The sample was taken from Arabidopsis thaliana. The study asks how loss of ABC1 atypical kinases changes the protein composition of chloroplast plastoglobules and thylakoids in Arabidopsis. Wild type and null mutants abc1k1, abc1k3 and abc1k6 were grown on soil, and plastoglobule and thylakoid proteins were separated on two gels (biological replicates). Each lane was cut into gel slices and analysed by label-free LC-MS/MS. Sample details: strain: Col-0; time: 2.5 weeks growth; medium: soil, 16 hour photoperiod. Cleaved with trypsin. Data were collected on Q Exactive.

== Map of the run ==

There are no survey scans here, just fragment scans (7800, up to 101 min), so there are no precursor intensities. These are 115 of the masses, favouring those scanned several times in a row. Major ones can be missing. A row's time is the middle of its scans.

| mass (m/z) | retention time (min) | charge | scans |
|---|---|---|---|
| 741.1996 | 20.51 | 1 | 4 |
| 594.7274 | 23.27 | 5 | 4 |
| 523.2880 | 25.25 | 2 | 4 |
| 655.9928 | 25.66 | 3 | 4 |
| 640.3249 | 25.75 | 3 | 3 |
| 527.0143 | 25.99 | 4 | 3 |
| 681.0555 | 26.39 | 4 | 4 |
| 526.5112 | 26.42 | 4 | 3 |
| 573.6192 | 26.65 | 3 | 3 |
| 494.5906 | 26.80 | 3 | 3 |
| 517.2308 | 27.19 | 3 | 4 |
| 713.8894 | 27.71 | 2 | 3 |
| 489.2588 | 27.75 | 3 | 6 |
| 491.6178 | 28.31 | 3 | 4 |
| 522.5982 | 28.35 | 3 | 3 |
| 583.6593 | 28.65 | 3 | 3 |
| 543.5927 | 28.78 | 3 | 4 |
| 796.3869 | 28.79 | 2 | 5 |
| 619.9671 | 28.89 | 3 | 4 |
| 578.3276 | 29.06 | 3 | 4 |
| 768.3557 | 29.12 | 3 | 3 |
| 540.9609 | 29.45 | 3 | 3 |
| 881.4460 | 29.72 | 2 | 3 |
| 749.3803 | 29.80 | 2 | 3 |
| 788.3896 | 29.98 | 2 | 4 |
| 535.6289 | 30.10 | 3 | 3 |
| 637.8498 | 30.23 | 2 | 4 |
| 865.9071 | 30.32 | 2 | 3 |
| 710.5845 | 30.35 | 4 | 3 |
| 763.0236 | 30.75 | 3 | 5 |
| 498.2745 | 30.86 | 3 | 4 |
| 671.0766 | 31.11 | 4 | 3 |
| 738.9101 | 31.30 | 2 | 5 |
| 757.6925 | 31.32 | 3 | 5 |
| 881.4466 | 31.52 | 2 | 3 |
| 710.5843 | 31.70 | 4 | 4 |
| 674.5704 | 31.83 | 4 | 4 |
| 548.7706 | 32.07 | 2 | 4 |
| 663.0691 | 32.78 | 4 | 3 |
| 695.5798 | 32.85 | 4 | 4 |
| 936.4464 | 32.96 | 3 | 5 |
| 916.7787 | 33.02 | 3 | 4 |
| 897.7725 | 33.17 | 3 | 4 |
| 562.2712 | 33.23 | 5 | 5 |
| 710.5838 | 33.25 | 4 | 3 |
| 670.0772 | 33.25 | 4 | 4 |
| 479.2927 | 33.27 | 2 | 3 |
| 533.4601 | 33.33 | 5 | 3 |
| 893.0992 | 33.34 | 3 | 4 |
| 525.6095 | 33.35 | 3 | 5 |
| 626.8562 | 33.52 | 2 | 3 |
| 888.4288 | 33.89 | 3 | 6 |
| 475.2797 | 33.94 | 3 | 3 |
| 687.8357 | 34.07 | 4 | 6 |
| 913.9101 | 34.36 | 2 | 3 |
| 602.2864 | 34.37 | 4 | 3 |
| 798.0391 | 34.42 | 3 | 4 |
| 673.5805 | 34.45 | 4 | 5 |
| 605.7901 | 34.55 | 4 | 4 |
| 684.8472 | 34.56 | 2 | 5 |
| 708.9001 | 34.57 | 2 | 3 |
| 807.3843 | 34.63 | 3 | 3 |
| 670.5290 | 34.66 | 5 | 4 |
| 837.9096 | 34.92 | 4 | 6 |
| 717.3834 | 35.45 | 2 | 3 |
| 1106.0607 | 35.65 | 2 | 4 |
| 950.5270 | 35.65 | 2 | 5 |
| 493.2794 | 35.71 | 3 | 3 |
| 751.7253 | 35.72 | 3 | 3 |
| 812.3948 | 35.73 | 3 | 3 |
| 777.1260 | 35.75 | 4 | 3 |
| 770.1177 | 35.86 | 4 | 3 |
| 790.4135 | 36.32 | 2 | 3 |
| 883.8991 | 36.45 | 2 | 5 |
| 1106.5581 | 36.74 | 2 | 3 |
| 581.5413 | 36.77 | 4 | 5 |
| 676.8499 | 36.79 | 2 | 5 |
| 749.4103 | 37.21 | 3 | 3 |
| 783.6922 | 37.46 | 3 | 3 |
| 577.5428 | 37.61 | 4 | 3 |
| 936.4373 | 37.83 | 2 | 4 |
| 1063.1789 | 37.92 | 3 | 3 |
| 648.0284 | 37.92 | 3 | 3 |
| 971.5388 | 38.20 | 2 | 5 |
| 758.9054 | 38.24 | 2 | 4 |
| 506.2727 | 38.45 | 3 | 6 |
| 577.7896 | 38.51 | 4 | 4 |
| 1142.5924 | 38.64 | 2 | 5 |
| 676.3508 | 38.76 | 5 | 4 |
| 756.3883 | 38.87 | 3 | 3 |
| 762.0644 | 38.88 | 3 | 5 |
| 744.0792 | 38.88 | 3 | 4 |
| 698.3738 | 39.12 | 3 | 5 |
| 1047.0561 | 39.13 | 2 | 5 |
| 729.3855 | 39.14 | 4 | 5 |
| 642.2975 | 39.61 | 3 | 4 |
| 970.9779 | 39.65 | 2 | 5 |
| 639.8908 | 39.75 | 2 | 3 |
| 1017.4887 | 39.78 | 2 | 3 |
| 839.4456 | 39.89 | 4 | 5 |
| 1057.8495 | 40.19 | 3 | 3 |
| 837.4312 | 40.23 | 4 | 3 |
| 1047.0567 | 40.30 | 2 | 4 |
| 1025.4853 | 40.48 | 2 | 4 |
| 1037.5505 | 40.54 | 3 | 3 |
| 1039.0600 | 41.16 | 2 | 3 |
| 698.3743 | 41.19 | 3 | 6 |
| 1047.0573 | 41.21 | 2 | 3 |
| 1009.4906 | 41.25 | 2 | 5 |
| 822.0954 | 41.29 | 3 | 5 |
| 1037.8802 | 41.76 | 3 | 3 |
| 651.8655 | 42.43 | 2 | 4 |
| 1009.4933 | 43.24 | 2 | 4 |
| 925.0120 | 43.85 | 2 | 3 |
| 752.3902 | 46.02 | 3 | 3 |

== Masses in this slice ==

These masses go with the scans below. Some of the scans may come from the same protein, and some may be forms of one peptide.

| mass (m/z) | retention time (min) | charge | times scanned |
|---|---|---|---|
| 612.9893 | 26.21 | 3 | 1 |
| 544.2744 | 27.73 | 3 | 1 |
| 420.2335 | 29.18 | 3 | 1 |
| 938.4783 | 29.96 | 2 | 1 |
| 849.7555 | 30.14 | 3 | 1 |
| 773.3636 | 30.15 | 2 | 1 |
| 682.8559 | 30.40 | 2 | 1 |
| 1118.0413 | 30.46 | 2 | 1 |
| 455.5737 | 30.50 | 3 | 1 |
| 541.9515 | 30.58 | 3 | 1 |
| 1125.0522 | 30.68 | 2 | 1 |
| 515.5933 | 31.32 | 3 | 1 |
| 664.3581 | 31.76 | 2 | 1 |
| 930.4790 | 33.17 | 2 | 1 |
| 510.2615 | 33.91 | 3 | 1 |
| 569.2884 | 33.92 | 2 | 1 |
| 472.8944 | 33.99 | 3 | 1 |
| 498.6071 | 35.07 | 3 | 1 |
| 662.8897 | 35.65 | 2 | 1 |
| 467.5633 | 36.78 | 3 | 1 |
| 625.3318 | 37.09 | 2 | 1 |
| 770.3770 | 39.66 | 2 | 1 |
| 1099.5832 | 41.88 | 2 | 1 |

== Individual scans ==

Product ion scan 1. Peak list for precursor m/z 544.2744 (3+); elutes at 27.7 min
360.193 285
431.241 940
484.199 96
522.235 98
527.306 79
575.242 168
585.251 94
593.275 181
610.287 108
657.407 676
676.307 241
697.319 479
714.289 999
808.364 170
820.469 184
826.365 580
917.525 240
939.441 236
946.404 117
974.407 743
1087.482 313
Hits:
  THAC(+71.04)TEPYIIAANR (prob. 0.70)
What each peak is: 714.29 = b6, 431.24 = y4, 974.41 = b8, 657.41 = y6, 1087.48 = b9, 917.53 = y8, 820.47 = y7, 484.20 = b4, 585.25 = b5

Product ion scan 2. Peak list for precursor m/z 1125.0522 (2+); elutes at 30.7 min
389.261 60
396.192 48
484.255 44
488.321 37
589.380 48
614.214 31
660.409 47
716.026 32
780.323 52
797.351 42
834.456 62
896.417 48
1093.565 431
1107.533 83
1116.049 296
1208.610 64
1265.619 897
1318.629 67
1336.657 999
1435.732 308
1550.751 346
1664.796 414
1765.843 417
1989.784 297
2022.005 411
Hits:
  QVANATNDVAGDGTTC(+71.04)ATVLTR (prob. 0.70)
What each peak is: 1336.66 = y13, 1265.62 = y12, 1093.57 = y10, 1765.84 = y17, 1664.80 = y16, 1550.75 = y15, 1435.73 = y14, 1116.05 = prec-18^2+, 1318.63 = y13-18, 1208.61 = y11, 834.46 = y7, 396.19 = b4-17, 896.42 = b9-17, 660.41 = y6, 484.26 = b5, 797.35 = b8-17, 488.32 = y4

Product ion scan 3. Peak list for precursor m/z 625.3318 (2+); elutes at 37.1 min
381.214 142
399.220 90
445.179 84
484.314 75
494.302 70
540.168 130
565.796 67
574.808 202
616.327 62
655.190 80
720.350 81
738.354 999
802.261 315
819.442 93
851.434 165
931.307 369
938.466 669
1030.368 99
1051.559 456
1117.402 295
Hits:
  TPLSLPMDTFK (prob. 0.99)
What each peak is: 738.35 = y6, 938.47 = y8, 1051.56 = y9, 574.81 = y10^2+, 851.43 = y7, 381.21 = b4-18, 399.22 = b4, 445.18 = internal-PMDT, 720.35 = y6-18, 494.30 = b5-18, 565.80 = y10-18^2+, 616.33 = prec-18^2+

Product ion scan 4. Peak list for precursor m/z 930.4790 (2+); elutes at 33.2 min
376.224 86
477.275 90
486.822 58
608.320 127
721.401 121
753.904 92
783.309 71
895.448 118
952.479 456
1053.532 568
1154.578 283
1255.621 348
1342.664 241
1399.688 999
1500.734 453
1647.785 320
Hits:
  IVFTGSTTTGSSIMTSAAK (prob. 0.99)
What each peak is: 1399.69 = y15, 1053.53 = y11, 952.48 = y10, 1500.73 = y16, 1255.62 = y13, 1647.79 = y17, 1154.58 = y12, 1342.66 = y14, 608.32 = y6, 721.40 = y7, 895.45 = y9, 477.28 = y5, 376.22 = y4

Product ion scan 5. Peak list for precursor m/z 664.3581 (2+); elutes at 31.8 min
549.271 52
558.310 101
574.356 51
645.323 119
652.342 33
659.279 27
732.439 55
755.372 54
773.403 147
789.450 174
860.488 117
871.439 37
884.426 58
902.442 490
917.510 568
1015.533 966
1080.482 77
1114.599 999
Hits:
  NVVIEQSWGAPK (prob. 0.90)
What each peak is: 1114.60 = y10, 1015.53 = y9, 902.44 = y8, 773.40 = y7, 558.31 = y5

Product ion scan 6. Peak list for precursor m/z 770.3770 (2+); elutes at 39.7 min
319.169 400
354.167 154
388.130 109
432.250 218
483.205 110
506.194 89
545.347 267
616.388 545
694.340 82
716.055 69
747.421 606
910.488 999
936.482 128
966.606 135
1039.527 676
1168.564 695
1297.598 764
Hits:
  ELEEEYMALIGSR (prob. 0.99)
What each peak is: 910.49 = y8, 1297.60 = y11, 1168.56 = y10, 1039.53 = y9, 747.42 = y7, 616.39 = y6, 319.17 = y3, 545.35 = y5, 432.25 = y4, 354.17 = b3-18, 483.21 = b4-18

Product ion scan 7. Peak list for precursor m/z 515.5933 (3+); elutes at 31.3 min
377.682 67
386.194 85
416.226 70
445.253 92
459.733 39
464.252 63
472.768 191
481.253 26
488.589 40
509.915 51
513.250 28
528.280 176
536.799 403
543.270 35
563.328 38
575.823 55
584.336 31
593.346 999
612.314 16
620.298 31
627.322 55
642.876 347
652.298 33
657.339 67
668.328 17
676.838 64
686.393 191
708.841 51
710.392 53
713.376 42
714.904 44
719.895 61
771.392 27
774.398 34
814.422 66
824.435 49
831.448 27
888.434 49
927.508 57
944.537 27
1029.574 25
Hits:
  KLDYHNFVFSM(+15.99)K (prob. 0.90)
What each peak is: 386.19 = b6^2+, 377.68 = b6-17^2+, 657.34 = b5, 676.84 = y11-64^2+, 464.25 = y4-64, 627.32 = y5, 710.39 = y6-64, 509.92 = prec-17^3+, 708.84 = y11^2+, 824.44 = y7-64, 888.43 = y7, 459.73 = b7^2+, 774.40 = y6, 652.30 = y10^2+, 620.30 = y10-64^2+, 513.25 = y8^2+, 771.39 = b6, 481.25 = y8-64^2+

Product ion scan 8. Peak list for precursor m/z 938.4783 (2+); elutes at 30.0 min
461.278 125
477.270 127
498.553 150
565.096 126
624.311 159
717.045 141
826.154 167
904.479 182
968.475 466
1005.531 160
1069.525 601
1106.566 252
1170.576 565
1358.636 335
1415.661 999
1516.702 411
Compared with scan 4, the neutral mass is about 16.00 Da heavier. Recurring here: that scan's y5. Shifted by that mass: scan 4's y6 to 624.31, y10 to 968.48, y11 to 1069.53, y12 to 1170.58, y14 to 1358.64.
Hits:
  IVFTGSTTTGSSIM(+15.99)TSAAK (prob. 0.90)
What each peak is: 1415.66 = y15, 1069.53 = y11, 1170.58 = y12, 968.48 = y10, 1516.70 = y16, 1358.64 = y14, 904.48 = y10-64, 1005.53 = y11-64, 624.31 = y6, 477.27 = y5, 461.28 = b4

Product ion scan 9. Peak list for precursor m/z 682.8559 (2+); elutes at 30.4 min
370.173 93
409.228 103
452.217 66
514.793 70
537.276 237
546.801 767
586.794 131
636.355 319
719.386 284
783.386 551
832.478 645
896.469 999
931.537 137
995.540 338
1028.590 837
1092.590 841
Hits:
  ASNPVIM(+15.99)VQAYR (prob. 0.99)
What each peak is: 896.47 = y7, 1092.59 = y9, 1028.59 = y9-64, 546.80 = y9^2+, 783.39 = y6, 995.54 = y8, 636.36 = y5, 719.39 = y6-64, 537.28 = y4, 931.54 = y8-64, 370.17 = b4, 452.22 = b5-17

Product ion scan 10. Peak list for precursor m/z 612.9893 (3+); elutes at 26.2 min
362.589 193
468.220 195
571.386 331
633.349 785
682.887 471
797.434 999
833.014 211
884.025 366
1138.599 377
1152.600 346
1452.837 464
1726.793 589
Hits:
  NEGATVLC(+57.02)GGVRPEHLK (prob. 0.90)
What each peak is: 797.43 = y15^2+, 633.35 = y11^2+, 682.89 = y12^2+, 1152.60 = y10

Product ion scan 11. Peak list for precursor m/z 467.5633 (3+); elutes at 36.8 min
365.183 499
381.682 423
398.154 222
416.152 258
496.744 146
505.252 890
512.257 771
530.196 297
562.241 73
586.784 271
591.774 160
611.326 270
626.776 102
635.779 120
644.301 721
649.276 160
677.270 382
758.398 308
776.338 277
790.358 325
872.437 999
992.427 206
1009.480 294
Hits:
  LDYHNFVFSMK (prob. 0.99)
What each peak is: 872.44 = y7, 505.25 = y8^2+, 512.26 = y4, 644.30 = y10^2+, 365.18 = y3, 790.36 = b6, 758.40 = y6, 586.78 = y9^2+, 611.33 = y5, 496.74 = y8-17^2+, 635.78 = y10-17^2+, 562.24 = internal-YHNF

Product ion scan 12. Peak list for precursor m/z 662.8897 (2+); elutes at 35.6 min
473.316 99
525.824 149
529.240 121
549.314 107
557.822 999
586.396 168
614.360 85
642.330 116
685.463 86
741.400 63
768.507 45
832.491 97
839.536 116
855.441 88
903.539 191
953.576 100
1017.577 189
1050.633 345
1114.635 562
Hits:
  PLPNAM(+15.99)VLVNLK (prob. 0.99)
What each peak is: 557.82 = y10^2+, 1114.64 = y10, 1050.63 = y10-64, 903.54 = y8, 1017.58 = y9, 586.40 = y5, 525.82 = y10-64^2+, 642.33 = internal-PNAM(+15.99)VL, 839.54 = y8-64, 549.31 = y10-17^2+, 473.32 = y4, 832.49 = y7, 685.46 = y6, 614.36 = y11^2+, 768.51 = y7-64

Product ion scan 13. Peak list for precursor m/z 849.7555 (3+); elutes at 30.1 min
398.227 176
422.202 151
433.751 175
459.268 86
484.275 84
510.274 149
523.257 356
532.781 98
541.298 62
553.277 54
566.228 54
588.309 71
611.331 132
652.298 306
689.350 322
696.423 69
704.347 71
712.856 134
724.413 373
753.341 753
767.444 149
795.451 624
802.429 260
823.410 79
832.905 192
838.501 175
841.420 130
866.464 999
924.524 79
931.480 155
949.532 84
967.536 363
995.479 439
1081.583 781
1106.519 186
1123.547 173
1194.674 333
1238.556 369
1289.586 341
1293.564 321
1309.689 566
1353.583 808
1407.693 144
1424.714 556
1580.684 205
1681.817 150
Hits:
  GRPAQTLAATNLDDQELTETM(+15.99)QK (prob. 0.99)
What each peak is: 1353.58 = y11, 1081.58 = b11, 753.34 = y6, 795.45 = b8, 1309.69 = b13, 1424.71 = b14, 995.48 = y8, 724.41 = b7, 1238.56 = y10, 967.54 = b10, 523.26 = y4, 1289.59 = y11-64, 1194.67 = b12, 689.35 = y6-64, 652.30 = y5, 802.43 = y7-64, 1580.68 = y13, 832.91 = b16-17^2+, 1106.52 = y9-17, 398.23 = b8^2+, 433.75 = b9^2+, 1123.55 = y9, 931.48 = y8-64, 422.20 = y3, 1681.82 = b16, 510.27 = b5, 1407.69 = b14-17, 712.86 = b14^2+, 611.33 = b6, 841.42 = b16^2+, 532.78 = b11-17^2+, 949.53 = b10-18, 484.28 = b10^2+, 704.35 = b14-17^2+, 696.42 = a7, 541.30 = b11^2+

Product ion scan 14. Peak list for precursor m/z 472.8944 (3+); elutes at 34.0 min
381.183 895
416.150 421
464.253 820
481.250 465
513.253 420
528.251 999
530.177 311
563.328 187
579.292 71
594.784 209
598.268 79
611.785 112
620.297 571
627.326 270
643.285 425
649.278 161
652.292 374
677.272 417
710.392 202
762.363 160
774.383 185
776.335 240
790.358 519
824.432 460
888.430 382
Against scan 11, the neutral mass is about 15.99 Da heavier. Shared peaks include that scan's b6. Moved by the same mass: scan 11's y3 to 381.18, y4 to 528.25, y5 to 627.33, y6 to 774.38, y7 to 888.43.
Hits:
  LDYHNFVFSM(+15.99)K (prob. 0.99)
What each peak is: 528.25 = y4, 381.18 = y3, 464.25 = y4-64, 620.30 = y10-64^2+, 790.36 = b6, 481.25 = y8-64^2+, 824.43 = y7-64, 643.29 = b5, 513.25 = y8^2+, 888.43 = y7, 652.29 = y10^2+, 627.33 = y5, 594.78 = y9^2+, 710.39 = y6-64, 774.38 = y6, 762.36 = a6

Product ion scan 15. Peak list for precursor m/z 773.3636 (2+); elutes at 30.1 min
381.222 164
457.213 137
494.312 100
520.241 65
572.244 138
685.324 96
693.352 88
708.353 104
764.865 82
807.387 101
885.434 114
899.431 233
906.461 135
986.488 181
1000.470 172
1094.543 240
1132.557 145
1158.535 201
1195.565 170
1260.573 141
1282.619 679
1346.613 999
Hits:
  AQSTGDTISLDYM(+15.99)K (prob. 0.99)
What each peak is: 1346.61 = y12, 1282.62 = y12-64, 1094.54 = y10-64, 1158.54 = y10, 986.49 = y8, 572.24 = y4, 457.21 = y3, 885.43 = y7, 708.35 = y6-64, 685.32 = y5

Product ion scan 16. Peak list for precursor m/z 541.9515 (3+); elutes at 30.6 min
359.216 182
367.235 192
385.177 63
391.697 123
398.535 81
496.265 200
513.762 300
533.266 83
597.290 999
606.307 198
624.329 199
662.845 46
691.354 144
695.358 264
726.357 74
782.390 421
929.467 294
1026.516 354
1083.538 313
Hits:
  ELGIQGPFSAQHSPR (prob. 0.99)
What each peak is: 597.29 = y11-18^2+, 782.39 = y7, 1026.52 = y9, 1083.54 = y10, 513.76 = y9^2+, 929.47 = b9, 695.36 = y6, 496.27 = y4, 624.33 = y5, 606.31 = y11^2+, 691.35 = y13^2+, 391.70 = y7^2+, 533.27 = y10-18^2+, 662.85 = y12^2+

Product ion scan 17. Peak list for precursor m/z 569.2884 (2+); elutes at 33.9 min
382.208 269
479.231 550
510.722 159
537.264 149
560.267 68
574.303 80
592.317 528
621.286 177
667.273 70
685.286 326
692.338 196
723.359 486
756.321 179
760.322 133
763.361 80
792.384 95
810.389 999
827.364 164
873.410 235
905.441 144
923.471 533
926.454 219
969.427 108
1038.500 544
Hits:
  VDLSMLGTC(+71.04)K (prob. 0.70)
What each peak is: 810.39 = y7, 479.23 = y4, 1038.50 = y9, 923.47 = y8, 592.32 = y5, 723.36 = y6, 792.38 = y7-18, 574.30 = y5-18

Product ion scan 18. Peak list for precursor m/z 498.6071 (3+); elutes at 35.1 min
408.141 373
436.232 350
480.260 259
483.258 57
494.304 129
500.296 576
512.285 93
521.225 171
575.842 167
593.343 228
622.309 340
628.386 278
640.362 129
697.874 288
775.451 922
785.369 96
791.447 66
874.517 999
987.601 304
Hits:
  VDEYIVFKPLDR (prob. 0.99)
What each peak is: 874.52 = y7, 775.45 = y6, 500.30 = y4, 408.14 = internal-DEY, 987.60 = y8, 697.87 = y11^2+, 628.39 = y5, 521.23 = internal-DEYI, 575.84 = y9^2+, 640.36 = y10^2+, 494.30 = y8^2+, 483.26 = y4-17

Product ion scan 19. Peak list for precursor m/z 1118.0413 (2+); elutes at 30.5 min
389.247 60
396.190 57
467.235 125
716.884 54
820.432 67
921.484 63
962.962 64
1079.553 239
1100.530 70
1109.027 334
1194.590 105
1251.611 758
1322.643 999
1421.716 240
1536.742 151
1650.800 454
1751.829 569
Hits:
  QVANATNDVAGDGTTC(+57.02)ATVLTR (prob. 0.99)
What each peak is: 1322.64 = y13, 1251.61 = y12, 1751.83 = y17, 1650.80 = y16, 1109.03 = prec-18^2+, 1421.72 = y14, 1079.55 = y10, 1536.74 = y15, 1194.59 = y11, 820.43 = y7, 921.48 = y8, 389.25 = y3, 396.19 = b4-17

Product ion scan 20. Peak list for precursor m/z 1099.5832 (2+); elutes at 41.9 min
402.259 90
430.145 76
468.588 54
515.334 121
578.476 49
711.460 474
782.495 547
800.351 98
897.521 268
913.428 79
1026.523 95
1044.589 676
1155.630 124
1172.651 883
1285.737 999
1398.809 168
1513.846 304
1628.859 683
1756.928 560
Hits:
  ALGEAQDDILQFDAPVLINR (prob. 0.99)
What each peak is: 1285.74 = y11, 1172.65 = y10, 1628.86 = y14, 1044.59 = y9, 1756.93 = y15, 782.50 = y7, 711.46 = y6, 1513.85 = y13, 897.52 = y8, 1398.81 = y12, 1155.63 = y10-17, 515.33 = y4, 800.35 = b8, 1026.52 = b10, 913.43 = b9

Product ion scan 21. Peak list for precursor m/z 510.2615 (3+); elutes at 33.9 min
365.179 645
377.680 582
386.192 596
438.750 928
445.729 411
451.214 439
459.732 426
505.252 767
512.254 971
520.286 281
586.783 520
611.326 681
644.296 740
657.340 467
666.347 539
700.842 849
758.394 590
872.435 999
Relative to scan 7, this peptide measures about 16.00 Da lighter. Shared peaks include scan 7's b5, b6^2+ and b7^2+. Shifted by that mass, divided by the ion's charge: scan 7's y5 to 611.33, y6 to 758.39, y7 to 872.44, y8^2+ to 505.25, y10^2+ to 644.30.
Hits:
  KLDYHNFVFSMK (prob. 0.99)
What each peak is: 872.44 = y7, 512.25 = y4, 700.84 = y11^2+, 505.25 = y8^2+, 644.30 = y10^2+, 611.33 = y5, 365.18 = y3, 386.19 = b6^2+, 758.39 = y6, 377.68 = b6-17^2+, 586.78 = y9^2+, 657.34 = b5, 451.21 = b7-17^2+, 459.73 = b7^2+, 520.29 = b4

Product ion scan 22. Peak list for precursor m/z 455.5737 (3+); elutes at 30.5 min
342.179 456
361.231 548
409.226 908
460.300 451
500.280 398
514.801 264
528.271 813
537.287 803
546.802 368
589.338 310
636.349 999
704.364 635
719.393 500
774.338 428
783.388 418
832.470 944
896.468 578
Same neutral mass as scan 9, at another charge and at about the same time. Recurring here: that scan's y4, y5, y6, y7 and y9^2+.
Hits:
  ASNPVIM(+15.99)VQAYR (prob. 0.99)
What each peak is: 636.35 = y5, 832.47 = y7-64, 409.23 = y3, 537.29 = y4, 896.47 = y7, 719.39 = y6-64, 783.39 = y6, 546.80 = y9^2+, 514.80 = y9-64^2+

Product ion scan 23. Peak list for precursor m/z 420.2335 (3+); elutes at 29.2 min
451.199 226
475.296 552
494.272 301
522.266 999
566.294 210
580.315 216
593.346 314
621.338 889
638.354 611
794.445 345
Hits:
  VDHLGVYNLTK (prob. 0.99)
What each peak is: 522.27 = b5, 621.34 = b6, 638.35 = y5, 475.30 = y4, 794.45 = y7, 593.35 = a6, 494.27 = a5, 580.32 = y10^2+

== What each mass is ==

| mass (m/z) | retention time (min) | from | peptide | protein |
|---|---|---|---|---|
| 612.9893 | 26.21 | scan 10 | NEGATVLC(+57.02)GGVRPEHLK | ALDH10A9 |
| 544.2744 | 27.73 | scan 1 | THAC(+71.04)TEPYIIAANR (uncertain) | LOX2, if the peptide is right |
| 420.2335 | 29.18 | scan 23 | VDHLGVYNLTK | HCF173 |
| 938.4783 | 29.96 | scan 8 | IVFTGSTTTGSSIM(+15.99)TSAAK | ALDH10A9 |
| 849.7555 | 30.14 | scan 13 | GRPAQTLAATNLDDQELTETM(+15.99)QK | 5'-nucleotidase domain-containing protein 4 (A0A654G9M2) |
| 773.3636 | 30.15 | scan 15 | AQSTGDTISLDYM(+15.99)K | HSP90-6 |
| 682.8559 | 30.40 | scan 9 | ASNPVIM(+15.99)VQAYR | ISPG |
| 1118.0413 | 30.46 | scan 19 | QVANATNDVAGDGTTC(+57.02)ATVLTR | CPN60 (or a close relative) |
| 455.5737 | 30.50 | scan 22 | ASNPVIM(+15.99)VQAYR | ISPG |
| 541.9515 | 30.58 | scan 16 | ELGIQGPFSAQHSPR | 5'-nucleotidase domain-containing protein 4 (A0A654G9M2) |
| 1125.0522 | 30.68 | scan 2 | QVANATNDVAGDGTTC(+71.04)ATVLTR (uncertain) | CPN60 (or a close relative), if the peptide is right |
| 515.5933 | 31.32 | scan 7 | KLDYHNFVFSM(+15.99)K | ISPG |
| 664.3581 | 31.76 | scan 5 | NVVIEQSWGAPK | CPN60 |
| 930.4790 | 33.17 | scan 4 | IVFTGSTTTGSSIMTSAAK | ALDH10A9 |
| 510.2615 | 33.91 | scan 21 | KLDYHNFVFSMK | ISPG |
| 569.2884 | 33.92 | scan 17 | VDLSMLGTC(+71.04)K (uncertain) | CPN60, if the peptide is right |
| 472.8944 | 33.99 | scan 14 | LDYHNFVFSM(+15.99)K | ISPG |
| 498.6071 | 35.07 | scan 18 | VDEYIVFKPLDR | CLPB3 |
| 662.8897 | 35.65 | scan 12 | PLPNAM(+15.99)VLVNLK | ISPG |
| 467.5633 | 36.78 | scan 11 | LDYHNFVFSMK | ISPG |
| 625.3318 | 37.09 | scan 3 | TPLSLPMDTFK | ALDH10A9 |
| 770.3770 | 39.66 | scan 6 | ELEEEYMALIGSR | 5'-nucleotidase domain-containing protein 4 (A0A654G9M2) |
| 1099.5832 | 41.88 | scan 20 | ALGEAQDDILQFDAPVLINR | LOX2 |

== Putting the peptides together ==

- Scans 3, 4, 8 and 10: 3 peptides of Aminoaldehyde dehydrogenase ALDH10A9, peroxisomal (ALDH10A9, Q9STS1). These scans cover residues 134-144, 234-252 and 354-370 of its 503 residues.
- Scans 5 and 19: 2 peptides of Chaperonin CPN60, mitochondrial (CPN60, P29197). These scans cover residues 67-78 and 106-127 of its 577 residues. 1 of the peptides could also come from a close relative. Scans 2 and 17 may belong here too.
- Scans 6, 13 and 16: 3 peptides of 5'-nucleotidase domain-containing protein 4 (AN1_LOCUS25143, A0A654G9M2). These scans cover residues 149-163, 487-499 and 532-554 of its 642 residues.
- Scans 7, 9, 11, 12, 14, 21 and 22: 4 peptides of 4-hydroxy-3-methylbut-2-en-1-yl diphosphate synthase (ferredoxin), chloroplastic (ISPG, F4K0E8). These scans cover residues 270-293 and 490-501 of its 741 residues.